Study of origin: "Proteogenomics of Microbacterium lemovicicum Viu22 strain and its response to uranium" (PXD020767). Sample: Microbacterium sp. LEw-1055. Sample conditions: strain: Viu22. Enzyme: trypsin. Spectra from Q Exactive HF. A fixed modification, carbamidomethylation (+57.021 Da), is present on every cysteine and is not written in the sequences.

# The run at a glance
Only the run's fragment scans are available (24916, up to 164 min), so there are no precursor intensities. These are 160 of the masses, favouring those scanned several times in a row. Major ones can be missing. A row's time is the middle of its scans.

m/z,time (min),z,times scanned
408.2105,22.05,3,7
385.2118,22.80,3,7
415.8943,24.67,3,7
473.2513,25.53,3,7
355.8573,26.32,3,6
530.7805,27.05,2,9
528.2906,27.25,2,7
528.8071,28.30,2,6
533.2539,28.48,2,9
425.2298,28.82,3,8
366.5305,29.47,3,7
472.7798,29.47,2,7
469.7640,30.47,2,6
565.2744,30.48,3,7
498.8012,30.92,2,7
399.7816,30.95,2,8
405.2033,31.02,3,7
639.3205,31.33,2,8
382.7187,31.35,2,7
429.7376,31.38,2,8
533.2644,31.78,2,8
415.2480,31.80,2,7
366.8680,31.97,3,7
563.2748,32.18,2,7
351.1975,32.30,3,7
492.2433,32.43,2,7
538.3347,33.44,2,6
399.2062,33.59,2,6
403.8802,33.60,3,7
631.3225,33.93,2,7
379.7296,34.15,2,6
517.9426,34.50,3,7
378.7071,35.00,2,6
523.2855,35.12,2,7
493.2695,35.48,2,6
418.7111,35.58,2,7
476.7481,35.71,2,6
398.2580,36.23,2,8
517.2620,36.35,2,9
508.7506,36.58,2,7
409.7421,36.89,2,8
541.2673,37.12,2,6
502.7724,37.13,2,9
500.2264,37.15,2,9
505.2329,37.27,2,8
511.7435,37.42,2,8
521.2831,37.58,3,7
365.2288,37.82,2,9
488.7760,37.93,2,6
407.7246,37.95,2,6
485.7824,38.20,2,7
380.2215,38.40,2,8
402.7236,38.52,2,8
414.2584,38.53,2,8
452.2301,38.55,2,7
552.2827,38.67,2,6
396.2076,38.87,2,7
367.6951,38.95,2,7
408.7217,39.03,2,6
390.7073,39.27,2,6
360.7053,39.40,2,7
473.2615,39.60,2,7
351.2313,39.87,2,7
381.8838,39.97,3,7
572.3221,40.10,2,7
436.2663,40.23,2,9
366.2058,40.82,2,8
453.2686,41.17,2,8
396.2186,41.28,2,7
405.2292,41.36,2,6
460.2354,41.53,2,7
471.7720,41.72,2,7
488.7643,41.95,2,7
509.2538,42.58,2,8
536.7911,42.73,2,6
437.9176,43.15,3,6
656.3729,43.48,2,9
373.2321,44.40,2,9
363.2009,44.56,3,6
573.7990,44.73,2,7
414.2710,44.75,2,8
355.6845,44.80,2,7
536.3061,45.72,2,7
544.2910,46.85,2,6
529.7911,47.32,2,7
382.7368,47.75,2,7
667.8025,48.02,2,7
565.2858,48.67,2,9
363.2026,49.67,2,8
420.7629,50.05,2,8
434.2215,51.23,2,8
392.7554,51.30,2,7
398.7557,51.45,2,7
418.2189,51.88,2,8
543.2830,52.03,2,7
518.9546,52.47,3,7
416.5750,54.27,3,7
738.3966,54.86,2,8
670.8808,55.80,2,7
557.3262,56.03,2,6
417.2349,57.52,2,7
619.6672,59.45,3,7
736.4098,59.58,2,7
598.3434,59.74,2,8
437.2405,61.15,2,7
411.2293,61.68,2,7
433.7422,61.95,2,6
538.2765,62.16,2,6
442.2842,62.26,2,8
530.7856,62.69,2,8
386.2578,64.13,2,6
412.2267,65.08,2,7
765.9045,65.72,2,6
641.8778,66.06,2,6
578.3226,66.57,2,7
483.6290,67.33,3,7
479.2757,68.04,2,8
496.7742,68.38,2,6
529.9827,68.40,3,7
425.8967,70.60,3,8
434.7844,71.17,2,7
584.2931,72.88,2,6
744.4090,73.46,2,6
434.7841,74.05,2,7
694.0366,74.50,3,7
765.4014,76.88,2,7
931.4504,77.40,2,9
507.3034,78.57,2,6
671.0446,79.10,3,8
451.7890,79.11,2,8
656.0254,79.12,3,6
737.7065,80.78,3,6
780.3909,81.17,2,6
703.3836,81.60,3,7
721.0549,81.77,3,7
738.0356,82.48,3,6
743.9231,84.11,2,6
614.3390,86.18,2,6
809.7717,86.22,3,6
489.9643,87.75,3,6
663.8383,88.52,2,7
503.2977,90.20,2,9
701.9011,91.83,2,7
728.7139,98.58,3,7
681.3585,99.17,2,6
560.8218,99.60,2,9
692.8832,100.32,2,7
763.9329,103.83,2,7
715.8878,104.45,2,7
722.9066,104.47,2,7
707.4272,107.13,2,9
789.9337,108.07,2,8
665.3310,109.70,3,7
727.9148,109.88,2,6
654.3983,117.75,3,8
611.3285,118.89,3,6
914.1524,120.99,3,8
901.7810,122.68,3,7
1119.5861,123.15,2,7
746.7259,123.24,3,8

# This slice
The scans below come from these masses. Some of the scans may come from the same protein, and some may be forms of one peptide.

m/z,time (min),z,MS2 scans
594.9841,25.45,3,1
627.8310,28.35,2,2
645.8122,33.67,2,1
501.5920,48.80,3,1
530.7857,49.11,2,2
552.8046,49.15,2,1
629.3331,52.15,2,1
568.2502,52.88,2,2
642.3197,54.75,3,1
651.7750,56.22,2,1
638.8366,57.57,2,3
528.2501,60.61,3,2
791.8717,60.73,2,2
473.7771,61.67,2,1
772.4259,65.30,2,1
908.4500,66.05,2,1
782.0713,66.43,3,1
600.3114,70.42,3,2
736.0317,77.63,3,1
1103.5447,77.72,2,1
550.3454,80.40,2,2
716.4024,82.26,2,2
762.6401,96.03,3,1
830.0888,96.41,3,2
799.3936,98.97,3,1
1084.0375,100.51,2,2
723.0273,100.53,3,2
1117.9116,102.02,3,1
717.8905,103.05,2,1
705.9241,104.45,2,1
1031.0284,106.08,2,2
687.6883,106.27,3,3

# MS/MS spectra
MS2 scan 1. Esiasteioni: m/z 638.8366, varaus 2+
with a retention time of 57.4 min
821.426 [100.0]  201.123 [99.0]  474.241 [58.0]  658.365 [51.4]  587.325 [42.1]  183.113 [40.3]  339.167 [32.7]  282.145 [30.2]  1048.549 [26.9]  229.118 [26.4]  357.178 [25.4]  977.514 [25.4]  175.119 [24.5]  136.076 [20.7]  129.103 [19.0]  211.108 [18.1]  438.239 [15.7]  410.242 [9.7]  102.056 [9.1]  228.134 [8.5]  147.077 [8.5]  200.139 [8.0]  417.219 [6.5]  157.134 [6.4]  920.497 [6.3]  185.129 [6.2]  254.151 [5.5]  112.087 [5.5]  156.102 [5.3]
Putative IDs:
  EVAGVYALGGGGAR: almost certain, 99%
Source protein: a variant or close relative of Asp23/Gls24 family envelope stress response protein (F6W70_00595, A0AAD3ZZ12, Microbacterium maritypicum)
Fragment ions:
102.056  a1
112.087  imm. R-NH3
136.076  imm. Y
157.134  int(AL-CO)
175.119  y1
185.129  int(AL)
201.123  a2
211.108  b2-H2O
228.134  int(VAG)
229.118  b2
282.145  b3-H2O
339.167  b4-H2O
357.178  b4
417.219  y5
438.239  b5-H2O
474.241  y6
587.325  y7
658.365  y8
821.426  y9
920.497  y10
977.514  y11
1048.549  y12

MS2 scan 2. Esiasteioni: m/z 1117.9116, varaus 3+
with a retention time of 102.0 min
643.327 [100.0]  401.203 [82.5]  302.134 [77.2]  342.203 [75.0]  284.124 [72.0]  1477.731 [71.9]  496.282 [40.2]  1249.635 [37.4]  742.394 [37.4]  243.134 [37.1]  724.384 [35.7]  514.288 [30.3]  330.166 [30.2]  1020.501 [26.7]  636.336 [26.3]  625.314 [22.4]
Putative IDs:
  ATEVLEVIPAGAEPLPATDGYYREELAHLAR: about even, 60%
Fragment ions:
243.134  int(LE)
284.124  b3-H2O
302.134  b3
330.166  int(TEV)
342.203  int(EVL)
401.203  b4
496.282  b5-H2O
514.288  b5
625.314  b6-H2O
643.327  b6
724.384  b7-H2O
742.394  b7
1477.731  y12

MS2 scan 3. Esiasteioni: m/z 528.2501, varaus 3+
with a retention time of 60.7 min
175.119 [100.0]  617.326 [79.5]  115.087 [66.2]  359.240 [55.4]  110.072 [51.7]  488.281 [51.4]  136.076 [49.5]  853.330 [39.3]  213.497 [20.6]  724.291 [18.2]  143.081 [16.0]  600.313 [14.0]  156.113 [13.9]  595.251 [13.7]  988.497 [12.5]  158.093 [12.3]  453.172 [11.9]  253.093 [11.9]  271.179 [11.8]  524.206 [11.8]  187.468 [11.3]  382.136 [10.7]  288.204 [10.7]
Putative IDs:
  AAEDHAEEIEEALR: almost certain, 99%
Source protein: Cell division protein FtsZ (ftsZ, A0A147F7M2, Microbacterium testaceum)
Fragment ions:
110.072  imm. H
115.087  a2
143.081  b2
158.093  y1-NH3
175.119  y1
253.093  int(DH)
271.179  y2-NH3
288.204  y2
359.240  y3
382.136  int(EDH)
453.172  int(AEDH)
488.281  y4
524.206  b5
595.251  b6
617.326  y5
724.291  b7
853.330  b8
988.497  y8

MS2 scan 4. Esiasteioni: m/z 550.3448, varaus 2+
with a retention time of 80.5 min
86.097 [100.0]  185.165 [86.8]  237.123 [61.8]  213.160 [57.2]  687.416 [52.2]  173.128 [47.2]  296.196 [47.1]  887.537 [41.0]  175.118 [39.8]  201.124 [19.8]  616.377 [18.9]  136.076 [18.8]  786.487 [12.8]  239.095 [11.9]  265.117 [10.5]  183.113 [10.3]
Putative IDs:
  VLTVASIIQR: almost certain, 99%
Fragment ions:
86.097  imm. L/I
173.128  int(TV-CO)
175.118  y1
183.113  int(TV-H2O)
185.165  a2
201.124  int(TV)
213.160  b2
296.196  b3-H2O
616.377  y5
687.416  y6
786.487  y7
887.537  y8

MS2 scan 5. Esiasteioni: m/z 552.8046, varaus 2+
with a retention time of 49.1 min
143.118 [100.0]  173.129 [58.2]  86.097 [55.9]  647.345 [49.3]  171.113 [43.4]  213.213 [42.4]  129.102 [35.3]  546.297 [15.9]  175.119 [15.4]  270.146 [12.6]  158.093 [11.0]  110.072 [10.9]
Putative IDs:
  AVSSLTSGLGGR: highly likely, 90%
Fragment ions:
86.097  imm. L/I
143.118  a2
158.093  y1-NH3
171.113  b2
175.119  y1
546.297  y6
647.345  y7

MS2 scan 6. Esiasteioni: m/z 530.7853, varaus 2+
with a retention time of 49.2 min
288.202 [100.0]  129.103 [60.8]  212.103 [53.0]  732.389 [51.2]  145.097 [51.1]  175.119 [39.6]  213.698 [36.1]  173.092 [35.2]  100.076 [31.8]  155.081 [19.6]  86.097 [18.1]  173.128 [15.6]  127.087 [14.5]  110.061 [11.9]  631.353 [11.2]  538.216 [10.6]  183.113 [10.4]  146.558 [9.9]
Putative IDs:
  ATGVTVEDLR: almost certain, 99%
Fragment ions:
86.097  imm. L/I
145.097  a2
155.081  b2-H2O
173.092  b2
175.119  y1
212.103  b3-H2O
288.202  y2
732.389  y6

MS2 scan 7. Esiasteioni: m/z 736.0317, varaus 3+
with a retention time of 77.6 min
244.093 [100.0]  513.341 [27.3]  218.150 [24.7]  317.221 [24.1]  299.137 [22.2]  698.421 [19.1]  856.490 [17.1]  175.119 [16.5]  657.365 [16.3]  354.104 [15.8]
Putative IDs:
  GADMVFVTAGEGGGTGTGGAPVVAK: highly likely, 90%
Source protein: Cell division protein FtsZ (ftsZ, A0A147F7M2, Microbacterium testaceum)
Fragment ions:
218.150  y2
244.093  b3
317.221  y3
513.341  y5
698.421  y8
856.490  y10

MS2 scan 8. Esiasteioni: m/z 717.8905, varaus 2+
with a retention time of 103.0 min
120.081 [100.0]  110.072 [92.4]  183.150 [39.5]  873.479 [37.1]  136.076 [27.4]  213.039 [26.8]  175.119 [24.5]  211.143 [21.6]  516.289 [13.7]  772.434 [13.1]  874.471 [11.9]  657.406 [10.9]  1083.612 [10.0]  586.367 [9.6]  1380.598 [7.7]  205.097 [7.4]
Putative IDs:
  FGFPLTDAAAVVAR: almost certain, 99%
Fragment ions:
120.081  imm. F
175.119  y1
183.150  int(PL-CO)
205.097  b2
211.143  int(PL)
586.367  y6
657.406  y7
772.434  y8
873.479  y9
1083.612  y11

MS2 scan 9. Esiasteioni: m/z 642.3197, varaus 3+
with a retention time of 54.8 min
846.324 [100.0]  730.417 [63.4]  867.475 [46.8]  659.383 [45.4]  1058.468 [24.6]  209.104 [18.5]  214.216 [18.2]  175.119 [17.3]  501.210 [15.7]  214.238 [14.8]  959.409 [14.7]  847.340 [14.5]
Putative IDs:
  GRDGDETDIVHATAAQLR: highly likely, 90%
Fragment ions:
175.119  y1
209.104  int(HA)
501.210  b5
659.383  y6
730.417  y7
846.324  b8
867.475  y8
959.409  b9
1058.468  b10

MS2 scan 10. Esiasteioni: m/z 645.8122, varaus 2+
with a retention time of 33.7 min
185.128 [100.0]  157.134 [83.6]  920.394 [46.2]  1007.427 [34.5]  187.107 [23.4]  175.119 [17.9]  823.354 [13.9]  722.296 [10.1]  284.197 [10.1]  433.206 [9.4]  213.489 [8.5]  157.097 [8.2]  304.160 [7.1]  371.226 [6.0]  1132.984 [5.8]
Putative IDs:
  ALVSPTSSDEER: almost certain, 99%
Fragment ions:
157.134  a2
175.119  y1
185.128  b2
187.107  int(VS)
284.197  b3
304.160  y2
371.226  b4
433.206  y3
722.296  y6
920.394  y8
1007.427  y9

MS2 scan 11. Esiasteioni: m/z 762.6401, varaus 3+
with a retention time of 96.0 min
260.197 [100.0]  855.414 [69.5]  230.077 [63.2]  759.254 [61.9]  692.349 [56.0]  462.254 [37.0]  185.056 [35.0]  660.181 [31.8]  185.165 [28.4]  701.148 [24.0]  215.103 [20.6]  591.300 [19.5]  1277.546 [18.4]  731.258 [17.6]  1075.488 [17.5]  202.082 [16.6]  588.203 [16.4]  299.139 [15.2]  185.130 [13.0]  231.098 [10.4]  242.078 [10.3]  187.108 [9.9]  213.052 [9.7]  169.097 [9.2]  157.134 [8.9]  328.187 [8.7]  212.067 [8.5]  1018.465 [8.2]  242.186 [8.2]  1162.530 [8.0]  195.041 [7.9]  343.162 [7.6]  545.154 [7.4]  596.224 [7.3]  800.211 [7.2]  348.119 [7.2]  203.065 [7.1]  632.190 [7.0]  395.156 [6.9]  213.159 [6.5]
Putative IDs: none found

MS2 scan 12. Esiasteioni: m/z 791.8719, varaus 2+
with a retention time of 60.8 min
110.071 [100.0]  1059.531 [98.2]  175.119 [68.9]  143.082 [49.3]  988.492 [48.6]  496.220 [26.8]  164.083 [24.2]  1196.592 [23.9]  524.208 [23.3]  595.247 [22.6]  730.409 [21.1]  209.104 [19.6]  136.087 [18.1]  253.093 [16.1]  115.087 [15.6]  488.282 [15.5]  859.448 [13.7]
The same neutral mass as scan 3, at another charge and at about the same time. Recurring here: scan 3's b2, b5, b6, y1, y4 and y8.
Putative IDs:
  AAEDHAEEIEEALR: almost certain, 99%
Source protein: Cell division protein FtsZ (ftsZ, A0A147F7M2, Microbacterium testaceum)
Fragment ions:
110.071  imm. H
115.087  a2
143.082  b2
175.119  y1
209.104  int(HA)
253.093  int(DH)
488.282  y4
524.208  b5
595.247  b6
730.409  y6
859.448  y7
988.492  y8
1059.531  y9
1196.592  y10

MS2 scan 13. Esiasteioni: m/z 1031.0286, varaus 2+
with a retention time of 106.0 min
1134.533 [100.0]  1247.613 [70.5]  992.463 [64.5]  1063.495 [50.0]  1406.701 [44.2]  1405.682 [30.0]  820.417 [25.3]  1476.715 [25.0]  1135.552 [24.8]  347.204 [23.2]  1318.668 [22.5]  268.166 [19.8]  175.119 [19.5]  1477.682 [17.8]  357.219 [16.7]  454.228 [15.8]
Putative IDs:
  LTAADLASALAAGDVSSAEATR: almost certain, 99%
Fragment ions:
175.119  y1
268.166  b3-H2O
347.204  y3
357.219  b4
454.228  b5-H2O
820.417  y8
992.463  y10
1063.495  y11
1134.533  y12
1247.613  y13
1318.668  y14
1405.682  y15
1476.715  y16

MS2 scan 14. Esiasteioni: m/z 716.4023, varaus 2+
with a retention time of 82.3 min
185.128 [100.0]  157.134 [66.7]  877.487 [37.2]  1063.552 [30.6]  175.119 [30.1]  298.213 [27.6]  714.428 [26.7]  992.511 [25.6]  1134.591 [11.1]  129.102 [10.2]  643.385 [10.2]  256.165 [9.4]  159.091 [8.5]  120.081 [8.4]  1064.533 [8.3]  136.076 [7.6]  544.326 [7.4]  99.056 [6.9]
Putative IDs:
  ALLAADYAVQLQR: almost certain, 99%
Fragment ions:
136.076  imm. Y
157.134  a2
175.119  y1
185.128  b2
256.165  int(LAA)
298.213  b3
544.326  y4
643.385  y5
714.428  y6
877.487  y7
992.511  y8
1063.552  y9
1134.591  y10

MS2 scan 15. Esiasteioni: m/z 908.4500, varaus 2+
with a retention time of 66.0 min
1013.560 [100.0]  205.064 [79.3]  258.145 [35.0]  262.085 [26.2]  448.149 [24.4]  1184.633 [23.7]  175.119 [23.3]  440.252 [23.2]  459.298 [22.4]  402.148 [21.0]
Putative IDs:
  M[+15.9949]GGADLAGNPTLQDAIQK: highly likely, 90%
Fragment ions:
205.064  b2
258.145  y2-NH3
262.085  b3
440.252  int(PTLQ)
448.149  b5
459.298  y4
1013.560  y9
1184.633  y11

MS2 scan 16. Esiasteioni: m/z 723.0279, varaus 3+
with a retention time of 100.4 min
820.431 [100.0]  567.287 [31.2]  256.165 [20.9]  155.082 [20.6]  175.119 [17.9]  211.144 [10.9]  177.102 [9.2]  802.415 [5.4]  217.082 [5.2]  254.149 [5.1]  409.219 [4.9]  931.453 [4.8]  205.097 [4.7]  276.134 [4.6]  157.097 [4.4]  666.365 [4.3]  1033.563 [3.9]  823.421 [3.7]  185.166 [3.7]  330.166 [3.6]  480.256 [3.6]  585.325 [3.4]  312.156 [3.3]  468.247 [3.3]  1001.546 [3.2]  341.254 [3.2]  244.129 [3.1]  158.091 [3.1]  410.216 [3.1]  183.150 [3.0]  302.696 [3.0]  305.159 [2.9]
Putative IDs:
  VGVISELDDSGFQPGVSASFR: highly likely, 90%
Fragment ions:
155.082  int(PG)
157.097  b2
158.091  y1-NH3
175.119  y1
177.102  int(GF-CO)
205.097  int(GF)
217.082  int(SE)
244.129  int(GVS)
254.149  int(PGV)
256.165  b3
276.134  int(FQ)
305.159  y2-NH3
312.156  int(ISE-H2O)
330.166  int(ISE)
409.219  y3
480.256  y4
567.287  y5
585.325  b6
802.415  y8-H2O
820.431  y8

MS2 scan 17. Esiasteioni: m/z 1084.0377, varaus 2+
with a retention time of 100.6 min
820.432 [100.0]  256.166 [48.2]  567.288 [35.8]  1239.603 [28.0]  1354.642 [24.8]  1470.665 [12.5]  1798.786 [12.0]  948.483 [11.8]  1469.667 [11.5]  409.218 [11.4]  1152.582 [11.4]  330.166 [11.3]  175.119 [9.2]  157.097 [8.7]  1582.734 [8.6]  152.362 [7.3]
Same neutral mass as scan 16, at another charge and at about the same time. The peaks in common include scan 16's b2, b3, y1, y3, y5 and y8.
Putative IDs:
  VGVISELDDSGFQPGVSASFR: almost certain, 99%
Fragment ions:
157.097  b2
175.119  y1
256.166  b3
330.166  int(ISE)
409.218  y3
567.288  y5
820.432  y8
948.483  y9
1152.582  y11
1239.603  y12
1354.642  y13
1469.667  y14
1470.665  y14 isotope
1582.734  y15

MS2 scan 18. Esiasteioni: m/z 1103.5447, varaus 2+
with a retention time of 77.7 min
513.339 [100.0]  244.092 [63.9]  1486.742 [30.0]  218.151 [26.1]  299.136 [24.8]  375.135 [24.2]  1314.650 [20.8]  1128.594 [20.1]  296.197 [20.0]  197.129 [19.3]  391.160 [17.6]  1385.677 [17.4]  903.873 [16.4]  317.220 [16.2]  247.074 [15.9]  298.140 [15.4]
The same neutral mass as scan 7, at another charge and at about the same time. Recurring here: that scan's b3, y2, y3 and y5.
Putative IDs:
  GADMVFVTAGEGGGTGTGGAPVVAK: highly likely, 90%
Source protein: Cell division protein FtsZ (ftsZ, A0A147F7M2, Microbacterium testaceum)
Fragment ions:
197.129  int(PV)
218.151  y2
244.092  b3
247.074  int(DM)
296.197  int(PVV)
317.220  y3
375.135  b4
513.339  y5
1128.594  y14
1314.650  y16
1385.677  y17
1486.742  y18

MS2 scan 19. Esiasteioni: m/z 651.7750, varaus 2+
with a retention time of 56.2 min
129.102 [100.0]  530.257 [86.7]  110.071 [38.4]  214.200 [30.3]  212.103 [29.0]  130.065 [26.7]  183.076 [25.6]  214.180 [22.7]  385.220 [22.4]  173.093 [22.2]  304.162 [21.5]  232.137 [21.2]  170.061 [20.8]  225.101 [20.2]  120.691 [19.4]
Putative IDs:
  WEPNMDPEER: about even, 60%
Fragment ions:
304.162  y2
530.257  y4

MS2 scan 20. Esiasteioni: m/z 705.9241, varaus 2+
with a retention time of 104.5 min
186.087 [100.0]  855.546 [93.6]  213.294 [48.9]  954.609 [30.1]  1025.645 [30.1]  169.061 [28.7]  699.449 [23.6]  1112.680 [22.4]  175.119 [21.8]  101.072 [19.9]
Putative IDs:
  GQLSAVGVVIGLAAR: almost certain, 99%
Fragment ions:
101.072  imm. Q
169.061  b2-NH3
175.119  y1
186.087  b2
699.449  y7
855.546  y9
954.609  y10
1025.645  y11
1112.680  y12

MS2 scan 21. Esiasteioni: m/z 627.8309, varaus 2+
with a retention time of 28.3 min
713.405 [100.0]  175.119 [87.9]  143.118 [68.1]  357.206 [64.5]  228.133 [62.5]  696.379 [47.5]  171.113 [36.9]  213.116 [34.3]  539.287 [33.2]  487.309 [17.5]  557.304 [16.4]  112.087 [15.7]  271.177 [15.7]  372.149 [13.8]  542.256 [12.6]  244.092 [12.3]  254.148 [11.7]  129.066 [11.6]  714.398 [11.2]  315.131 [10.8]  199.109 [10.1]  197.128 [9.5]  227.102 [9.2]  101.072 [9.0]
Putative IDs:
  GLGAGADPEVGRR: highly likely, 90%
Source protein: Cell division protein FtsZ (ftsZ, A0A147F7M2, Microbacterium testaceum)
Fragment ions:
101.072  int(GA-CO)
112.087  imm. R-NH3
129.066  int(GA)
143.118  a2
171.113  b2
175.119  y1
199.109  int(PE-CO)
227.102  int(PE)
228.133  b3
244.092  int(GAD)
315.131  int(AGAD)
357.206  y6 2+
487.309  y4
542.256  b7
696.379  y6-NH3
713.405  y6

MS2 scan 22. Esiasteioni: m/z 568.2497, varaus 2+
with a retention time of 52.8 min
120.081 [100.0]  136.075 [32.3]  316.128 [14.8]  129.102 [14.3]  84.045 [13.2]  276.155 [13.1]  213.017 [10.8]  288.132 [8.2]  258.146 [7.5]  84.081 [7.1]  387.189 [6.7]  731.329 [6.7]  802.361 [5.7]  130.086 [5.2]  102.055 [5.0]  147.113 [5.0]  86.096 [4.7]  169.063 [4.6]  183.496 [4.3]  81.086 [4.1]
Putative IDs:
  EGFAYYEEK: almost certain, 99%
Fragment ions:
84.045  imm. E-H2O
84.081  imm. K-NH3
102.055  a1
120.081  imm. F
129.102  y1-H2O
130.086  y1-NH3
136.075  imm. Y
147.113  y1
169.063  b2-H2O
258.146  y2-H2O
276.155  y2
316.128  b3-H2O
387.189  y3-H2O
731.329  y5
802.361  y6

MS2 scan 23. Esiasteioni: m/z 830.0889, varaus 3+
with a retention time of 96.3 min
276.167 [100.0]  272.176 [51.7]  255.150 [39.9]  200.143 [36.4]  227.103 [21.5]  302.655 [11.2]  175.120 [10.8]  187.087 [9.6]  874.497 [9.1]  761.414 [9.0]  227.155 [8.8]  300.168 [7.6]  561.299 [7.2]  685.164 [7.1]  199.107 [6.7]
Putative IDs:
  WLPETAQERM[+15.9949]ENILTVIGDTR: highly likely, 90%
Fragment ions:
175.120  y1
199.107  int(PE-CO)
227.103  int(PE)
272.176  a2
276.167  y2
300.168  b2
561.299  y5
761.414  y7
874.497  y8

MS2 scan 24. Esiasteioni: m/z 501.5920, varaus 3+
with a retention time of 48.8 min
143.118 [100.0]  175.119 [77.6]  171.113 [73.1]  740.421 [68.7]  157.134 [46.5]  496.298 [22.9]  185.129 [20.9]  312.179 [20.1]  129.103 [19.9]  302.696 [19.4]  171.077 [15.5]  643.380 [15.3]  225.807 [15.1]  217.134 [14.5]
Putative IDs:
  VATSSETSPFALHR: highly likely, 90%
Fragment ions:
143.118  a2
157.134  int(AL-CO)
171.113  b2
175.119  y1
185.129  int(AL)
312.179  y2
496.298  y4
740.421  y6

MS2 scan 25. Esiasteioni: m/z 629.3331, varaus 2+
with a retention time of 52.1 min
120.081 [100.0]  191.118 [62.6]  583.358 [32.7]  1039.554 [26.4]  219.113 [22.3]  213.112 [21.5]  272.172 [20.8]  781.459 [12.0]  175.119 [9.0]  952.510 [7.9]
Putative IDs:
  AFSGGGPTPLTPR: almost certain, 99%
Fragment ions:
120.081  imm. F
175.119  y1
191.118  a2
219.113  b2
272.172  y2
583.358  y5
781.459  y7
1039.554  y11

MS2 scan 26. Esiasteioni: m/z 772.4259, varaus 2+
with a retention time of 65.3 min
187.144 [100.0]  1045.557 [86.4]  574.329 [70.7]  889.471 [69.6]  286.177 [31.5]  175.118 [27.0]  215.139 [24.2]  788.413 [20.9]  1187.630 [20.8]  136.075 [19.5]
Putative IDs:
  TIAAAAGVTVDVAQTR: almost certain, 99%
Fragment ions:
175.118  y1
187.144  a2
215.139  b2
286.177  b3
574.329  y5
788.413  y7
889.471  y8
1045.557  y10
1187.630  y12

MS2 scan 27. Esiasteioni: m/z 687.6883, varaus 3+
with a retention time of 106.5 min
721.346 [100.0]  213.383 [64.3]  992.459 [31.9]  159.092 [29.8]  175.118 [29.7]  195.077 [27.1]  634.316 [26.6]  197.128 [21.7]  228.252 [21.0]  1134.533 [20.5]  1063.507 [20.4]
Same neutral mass as scan 13, at another charge and at about the same time. Recurring here: scan 13's y1, y10, y11 and y12.
Putative IDs:
  LTAADLASALAAGDVSSAEATR: highly likely, 90%
Fragment ions:
175.118  y1
197.128  b2-H2O
634.316  y6
721.346  y7
992.459  y10
1063.507  y11
1134.533  y12

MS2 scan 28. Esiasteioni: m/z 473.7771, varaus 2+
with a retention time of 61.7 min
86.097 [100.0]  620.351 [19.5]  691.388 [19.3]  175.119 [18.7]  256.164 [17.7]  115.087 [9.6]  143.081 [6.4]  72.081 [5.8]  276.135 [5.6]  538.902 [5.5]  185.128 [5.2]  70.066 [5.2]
Putative IDs:
  AALAGFAVAR: highly likely, 90%
Source protein: Helix-turn-helix domain-containing protein (PWF71_07525, A0AAJ6ARS0, Microbacterium maritypicum)
Fragment ions:
72.081  imm. V
86.097  imm. L/I
115.087  a2
143.081  b2
175.119  y1
185.128  int(AL)
256.164  b3
276.135  int(AGF)
620.351  y6
691.388  y7

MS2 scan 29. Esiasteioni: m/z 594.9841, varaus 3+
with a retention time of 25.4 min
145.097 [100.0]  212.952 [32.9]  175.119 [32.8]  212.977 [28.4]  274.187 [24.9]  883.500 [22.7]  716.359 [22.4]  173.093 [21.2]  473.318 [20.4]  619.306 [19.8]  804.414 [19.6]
Putative IDs:
  TAPLRSEKPSPTDEVR: highly likely, 90%
Fragment ions:
145.097  a2
173.093  b2
175.119  y1
274.187  y2
619.306  y5
716.359  y6
883.500  b8

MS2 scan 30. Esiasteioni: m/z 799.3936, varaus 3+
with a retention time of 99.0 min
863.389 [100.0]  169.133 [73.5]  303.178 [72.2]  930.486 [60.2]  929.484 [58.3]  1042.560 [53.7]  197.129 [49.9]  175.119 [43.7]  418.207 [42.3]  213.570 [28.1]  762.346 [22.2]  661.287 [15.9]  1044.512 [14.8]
Putative IDs:
  VKELVEDIDFTMLTTQDDAGR: highly likely, 90%
Fragment ions:
175.119  y1
303.178  y3
418.207  y4
661.287  y6
762.346  y7
863.389  y8

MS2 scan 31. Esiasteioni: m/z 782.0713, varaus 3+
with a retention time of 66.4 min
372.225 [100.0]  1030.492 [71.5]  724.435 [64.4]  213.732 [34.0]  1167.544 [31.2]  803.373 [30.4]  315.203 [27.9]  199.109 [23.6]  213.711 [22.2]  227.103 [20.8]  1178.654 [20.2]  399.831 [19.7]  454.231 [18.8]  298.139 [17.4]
Putative IDs:
  SERPAFDLNHPEAGVPVGVGPAK: highly likely, 90%
Fragment ions:
199.109  int(PE-CO)
227.103  int(PE)
298.139  int(PEA)
315.203  y3
372.225  y4
454.231  int(PEAGV)
724.435  y8
803.373  b7
1030.492  b9
1167.544  b10

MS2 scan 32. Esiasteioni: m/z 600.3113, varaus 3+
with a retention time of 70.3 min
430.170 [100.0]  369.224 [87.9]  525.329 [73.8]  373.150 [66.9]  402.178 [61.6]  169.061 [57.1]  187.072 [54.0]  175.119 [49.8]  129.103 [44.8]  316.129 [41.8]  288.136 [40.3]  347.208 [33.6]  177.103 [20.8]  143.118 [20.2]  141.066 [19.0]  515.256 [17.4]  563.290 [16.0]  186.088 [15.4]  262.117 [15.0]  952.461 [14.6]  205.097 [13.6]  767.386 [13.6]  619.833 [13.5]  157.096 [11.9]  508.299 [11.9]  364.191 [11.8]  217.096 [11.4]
Putative IDs:
  EGFGGILGVGQGSDRPPR: highly likely, 90%
Fragment ions:
129.103  int(GV-CO)
157.096  int(GV)
169.061  b2-H2O
175.119  y1
177.103  int(GF-CO)
186.088  int(GQ)
187.072  b2
205.097  int(GF)
262.117  int(GFG)
316.129  b3-H2O
364.191  y6 2+
369.224  y3
373.150  b4-H2O
430.170  b5-H2O
508.299  y4-NH3
525.329  y4
563.290  y11 2+
619.833  y12 2+
767.386  y7-NH3
952.461  y9-NH3

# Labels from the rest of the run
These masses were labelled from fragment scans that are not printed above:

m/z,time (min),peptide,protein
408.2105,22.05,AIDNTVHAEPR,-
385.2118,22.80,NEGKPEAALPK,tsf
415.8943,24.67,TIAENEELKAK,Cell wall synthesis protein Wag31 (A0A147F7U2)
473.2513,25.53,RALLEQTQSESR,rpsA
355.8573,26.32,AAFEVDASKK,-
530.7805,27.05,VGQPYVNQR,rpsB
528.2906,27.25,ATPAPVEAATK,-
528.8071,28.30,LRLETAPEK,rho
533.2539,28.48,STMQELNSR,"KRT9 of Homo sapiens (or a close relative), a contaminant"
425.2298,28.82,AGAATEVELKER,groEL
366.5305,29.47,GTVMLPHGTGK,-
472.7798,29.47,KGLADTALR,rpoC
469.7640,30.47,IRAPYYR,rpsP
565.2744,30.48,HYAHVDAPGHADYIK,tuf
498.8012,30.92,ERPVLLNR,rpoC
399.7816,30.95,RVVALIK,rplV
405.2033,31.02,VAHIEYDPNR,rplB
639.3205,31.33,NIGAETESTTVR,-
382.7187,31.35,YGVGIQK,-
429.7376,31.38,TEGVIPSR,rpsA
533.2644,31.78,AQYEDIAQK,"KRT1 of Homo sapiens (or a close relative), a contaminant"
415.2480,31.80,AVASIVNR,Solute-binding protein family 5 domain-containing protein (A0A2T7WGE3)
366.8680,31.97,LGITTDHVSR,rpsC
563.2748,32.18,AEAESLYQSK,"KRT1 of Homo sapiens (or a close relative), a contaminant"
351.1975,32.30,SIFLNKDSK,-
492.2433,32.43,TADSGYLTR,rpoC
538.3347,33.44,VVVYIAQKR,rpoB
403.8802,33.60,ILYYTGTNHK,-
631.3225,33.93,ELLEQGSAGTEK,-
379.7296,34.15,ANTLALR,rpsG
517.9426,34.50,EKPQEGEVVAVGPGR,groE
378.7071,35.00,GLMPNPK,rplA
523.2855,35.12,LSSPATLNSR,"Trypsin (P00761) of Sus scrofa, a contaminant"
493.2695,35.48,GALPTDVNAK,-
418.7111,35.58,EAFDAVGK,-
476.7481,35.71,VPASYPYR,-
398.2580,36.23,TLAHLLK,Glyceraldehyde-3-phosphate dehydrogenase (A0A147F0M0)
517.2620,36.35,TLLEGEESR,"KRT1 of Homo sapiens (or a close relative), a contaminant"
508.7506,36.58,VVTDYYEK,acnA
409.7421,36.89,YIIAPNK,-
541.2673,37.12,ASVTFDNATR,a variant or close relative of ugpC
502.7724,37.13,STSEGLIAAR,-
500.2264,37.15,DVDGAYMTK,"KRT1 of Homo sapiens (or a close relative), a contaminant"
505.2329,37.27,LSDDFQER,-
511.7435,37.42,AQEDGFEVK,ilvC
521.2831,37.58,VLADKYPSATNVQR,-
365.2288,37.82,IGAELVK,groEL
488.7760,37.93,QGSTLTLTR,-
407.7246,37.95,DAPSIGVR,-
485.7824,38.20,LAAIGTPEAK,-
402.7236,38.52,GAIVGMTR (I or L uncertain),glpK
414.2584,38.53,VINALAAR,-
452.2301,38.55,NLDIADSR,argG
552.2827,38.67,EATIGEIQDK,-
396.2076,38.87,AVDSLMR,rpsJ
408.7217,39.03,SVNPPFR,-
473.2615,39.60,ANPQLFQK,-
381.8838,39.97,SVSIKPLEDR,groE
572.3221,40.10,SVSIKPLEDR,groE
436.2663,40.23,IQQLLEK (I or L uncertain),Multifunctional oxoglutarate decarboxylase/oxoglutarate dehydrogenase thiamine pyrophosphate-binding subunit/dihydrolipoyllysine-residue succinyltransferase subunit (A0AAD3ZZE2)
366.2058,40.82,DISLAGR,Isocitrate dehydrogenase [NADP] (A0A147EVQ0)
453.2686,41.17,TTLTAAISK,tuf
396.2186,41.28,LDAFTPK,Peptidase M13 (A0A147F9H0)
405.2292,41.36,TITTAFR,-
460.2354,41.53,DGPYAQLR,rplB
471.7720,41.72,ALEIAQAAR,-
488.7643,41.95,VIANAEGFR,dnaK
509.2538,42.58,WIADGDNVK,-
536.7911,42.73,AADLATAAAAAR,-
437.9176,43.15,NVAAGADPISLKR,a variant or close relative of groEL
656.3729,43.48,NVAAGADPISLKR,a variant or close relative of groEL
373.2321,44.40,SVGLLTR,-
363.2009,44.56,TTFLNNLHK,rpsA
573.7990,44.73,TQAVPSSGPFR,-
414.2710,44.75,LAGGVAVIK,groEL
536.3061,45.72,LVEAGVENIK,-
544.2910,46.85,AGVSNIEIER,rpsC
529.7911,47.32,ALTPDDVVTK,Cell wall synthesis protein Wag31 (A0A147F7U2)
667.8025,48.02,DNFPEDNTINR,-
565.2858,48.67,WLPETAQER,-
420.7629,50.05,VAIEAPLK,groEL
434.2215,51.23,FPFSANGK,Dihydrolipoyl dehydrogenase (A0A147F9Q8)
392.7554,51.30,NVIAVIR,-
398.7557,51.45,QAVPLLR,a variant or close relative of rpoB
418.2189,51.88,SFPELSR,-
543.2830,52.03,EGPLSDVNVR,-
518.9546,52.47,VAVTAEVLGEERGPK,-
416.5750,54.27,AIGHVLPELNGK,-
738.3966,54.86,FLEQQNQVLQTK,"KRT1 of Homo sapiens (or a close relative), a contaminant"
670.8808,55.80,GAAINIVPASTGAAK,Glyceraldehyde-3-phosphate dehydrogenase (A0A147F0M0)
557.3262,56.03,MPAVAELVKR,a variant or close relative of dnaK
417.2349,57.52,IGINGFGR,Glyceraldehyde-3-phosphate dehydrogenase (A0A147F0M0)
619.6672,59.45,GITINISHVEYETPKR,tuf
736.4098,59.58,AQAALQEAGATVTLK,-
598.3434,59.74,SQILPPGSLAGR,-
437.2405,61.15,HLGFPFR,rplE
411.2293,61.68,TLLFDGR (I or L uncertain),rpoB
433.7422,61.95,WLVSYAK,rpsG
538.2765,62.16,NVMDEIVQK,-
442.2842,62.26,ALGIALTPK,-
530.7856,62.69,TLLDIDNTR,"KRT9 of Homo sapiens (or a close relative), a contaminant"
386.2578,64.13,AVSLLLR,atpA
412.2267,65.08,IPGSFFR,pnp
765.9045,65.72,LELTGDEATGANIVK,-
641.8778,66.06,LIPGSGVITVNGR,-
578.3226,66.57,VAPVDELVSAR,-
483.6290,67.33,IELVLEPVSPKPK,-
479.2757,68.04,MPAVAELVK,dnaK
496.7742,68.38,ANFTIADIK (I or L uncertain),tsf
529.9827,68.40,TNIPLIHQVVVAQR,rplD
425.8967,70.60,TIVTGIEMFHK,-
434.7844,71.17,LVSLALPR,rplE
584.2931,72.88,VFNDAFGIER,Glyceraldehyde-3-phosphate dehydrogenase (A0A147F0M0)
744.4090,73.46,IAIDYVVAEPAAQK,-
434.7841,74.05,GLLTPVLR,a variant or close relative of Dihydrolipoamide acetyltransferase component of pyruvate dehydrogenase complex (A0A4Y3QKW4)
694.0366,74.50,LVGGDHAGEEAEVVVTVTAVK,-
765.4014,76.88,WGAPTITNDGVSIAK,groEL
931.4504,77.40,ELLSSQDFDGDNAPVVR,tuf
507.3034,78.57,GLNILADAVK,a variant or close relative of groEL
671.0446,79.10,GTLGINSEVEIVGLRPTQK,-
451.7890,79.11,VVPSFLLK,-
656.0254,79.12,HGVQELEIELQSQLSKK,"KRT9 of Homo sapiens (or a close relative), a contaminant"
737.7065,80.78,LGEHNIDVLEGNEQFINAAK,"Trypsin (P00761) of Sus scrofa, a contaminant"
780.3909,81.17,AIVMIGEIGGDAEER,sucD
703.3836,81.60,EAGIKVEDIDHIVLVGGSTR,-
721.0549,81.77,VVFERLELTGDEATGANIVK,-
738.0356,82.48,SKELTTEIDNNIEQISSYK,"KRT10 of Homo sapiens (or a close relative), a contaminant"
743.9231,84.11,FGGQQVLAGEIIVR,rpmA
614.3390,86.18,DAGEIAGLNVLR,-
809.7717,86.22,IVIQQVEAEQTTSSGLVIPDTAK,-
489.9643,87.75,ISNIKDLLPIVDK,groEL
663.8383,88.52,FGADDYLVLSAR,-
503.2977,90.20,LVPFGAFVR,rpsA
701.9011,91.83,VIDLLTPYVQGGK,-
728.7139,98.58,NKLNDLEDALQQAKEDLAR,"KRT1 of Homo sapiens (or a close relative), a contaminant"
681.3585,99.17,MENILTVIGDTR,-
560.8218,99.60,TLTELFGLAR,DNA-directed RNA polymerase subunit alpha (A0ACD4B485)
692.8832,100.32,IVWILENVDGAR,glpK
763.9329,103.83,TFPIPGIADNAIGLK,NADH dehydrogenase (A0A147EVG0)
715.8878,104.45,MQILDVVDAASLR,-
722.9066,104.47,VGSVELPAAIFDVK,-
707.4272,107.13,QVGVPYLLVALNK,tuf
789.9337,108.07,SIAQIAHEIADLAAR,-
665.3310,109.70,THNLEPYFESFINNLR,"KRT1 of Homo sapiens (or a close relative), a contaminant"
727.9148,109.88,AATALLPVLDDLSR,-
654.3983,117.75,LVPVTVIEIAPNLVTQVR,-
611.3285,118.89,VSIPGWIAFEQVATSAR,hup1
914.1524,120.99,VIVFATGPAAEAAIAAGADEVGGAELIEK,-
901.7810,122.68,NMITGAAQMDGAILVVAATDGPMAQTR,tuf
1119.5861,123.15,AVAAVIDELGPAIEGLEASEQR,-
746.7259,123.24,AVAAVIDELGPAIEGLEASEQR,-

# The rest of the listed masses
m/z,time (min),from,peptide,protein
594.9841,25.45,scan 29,TAPLRSEKPSPTDEVR,-
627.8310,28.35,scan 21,GLGAGADPEVGRR,ftsZ
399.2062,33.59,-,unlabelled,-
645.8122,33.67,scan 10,ALVSPTSSDEER,-
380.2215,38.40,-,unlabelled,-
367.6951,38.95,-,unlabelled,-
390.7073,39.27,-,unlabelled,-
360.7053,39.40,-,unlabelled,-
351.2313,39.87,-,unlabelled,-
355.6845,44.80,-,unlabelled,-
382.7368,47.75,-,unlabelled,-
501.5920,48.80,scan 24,VATSSETSPFALHR,-
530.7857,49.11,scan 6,ATGVTVEDLR,-
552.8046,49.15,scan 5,AVSSLTSGLGGR,-
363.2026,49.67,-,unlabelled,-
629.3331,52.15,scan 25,AFSGGGPTPLTPR,-
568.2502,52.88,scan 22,EGFAYYEEK,-
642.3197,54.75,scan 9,GRDGDETDIVHATAAQLR,-
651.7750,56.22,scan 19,WEPNMDPEER (uncertain),-
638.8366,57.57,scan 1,EVAGVYALGGGGAR,a variant or close relative of Asp23/Gls24 family envelope stress response protein (A0AAD3ZZ12)
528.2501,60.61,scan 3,AAEDHAEEIEEALR,ftsZ
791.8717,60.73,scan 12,AAEDHAEEIEEALR,ftsZ
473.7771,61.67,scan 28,AALAGFAVAR,Helix-turn-helix domain-containing protein (A0AAJ6ARS0)
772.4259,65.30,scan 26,TIAAAAGVTVDVAQTR,-
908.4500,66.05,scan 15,M[+15.9949]GGADLAGNPTLQDAIQK,-
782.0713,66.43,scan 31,SERPAFDLNHPEAGVPVGVGPAK,-
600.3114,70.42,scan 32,EGFGGILGVGQGSDRPPR,-
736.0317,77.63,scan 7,GADMVFVTAGEGGGTGTGGAPVVAK,ftsZ
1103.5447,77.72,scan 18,GADMVFVTAGEGGGTGTGGAPVVAK,ftsZ
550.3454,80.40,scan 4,VLTVASIIQR,-
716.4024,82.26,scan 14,ALLAADYAVQLQR,-
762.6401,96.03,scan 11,unlabelled,-
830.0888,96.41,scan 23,WLPETAQERM[+15.9949]ENILTVIGDTR,-
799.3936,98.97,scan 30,VKELVEDIDFTMLTTQDDAGR,-
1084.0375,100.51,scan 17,VGVISELDDSGFQPGVSASFR,-
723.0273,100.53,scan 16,VGVISELDDSGFQPGVSASFR,-
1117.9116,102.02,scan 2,ATEVLEVIPAGAEPLPATDGYYREELAHLAR (uncertain),-
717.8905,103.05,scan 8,FGFPLTDAAAVVAR,-
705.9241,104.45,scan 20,GQLSAVGVVIGLAAR,-
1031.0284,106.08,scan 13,LTAADLASALAAGDVSSAEATR,-
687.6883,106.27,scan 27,LTAADLASALAAGDVSSAEATR,-

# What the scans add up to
- Scans 3, 7, 12, 18 and 21: 3 peptides of Cell division protein FtsZ (ftsZ, A0A147F7M2, Microbacterium testaceum). These scans cover residues 65-116 of its 395 residues.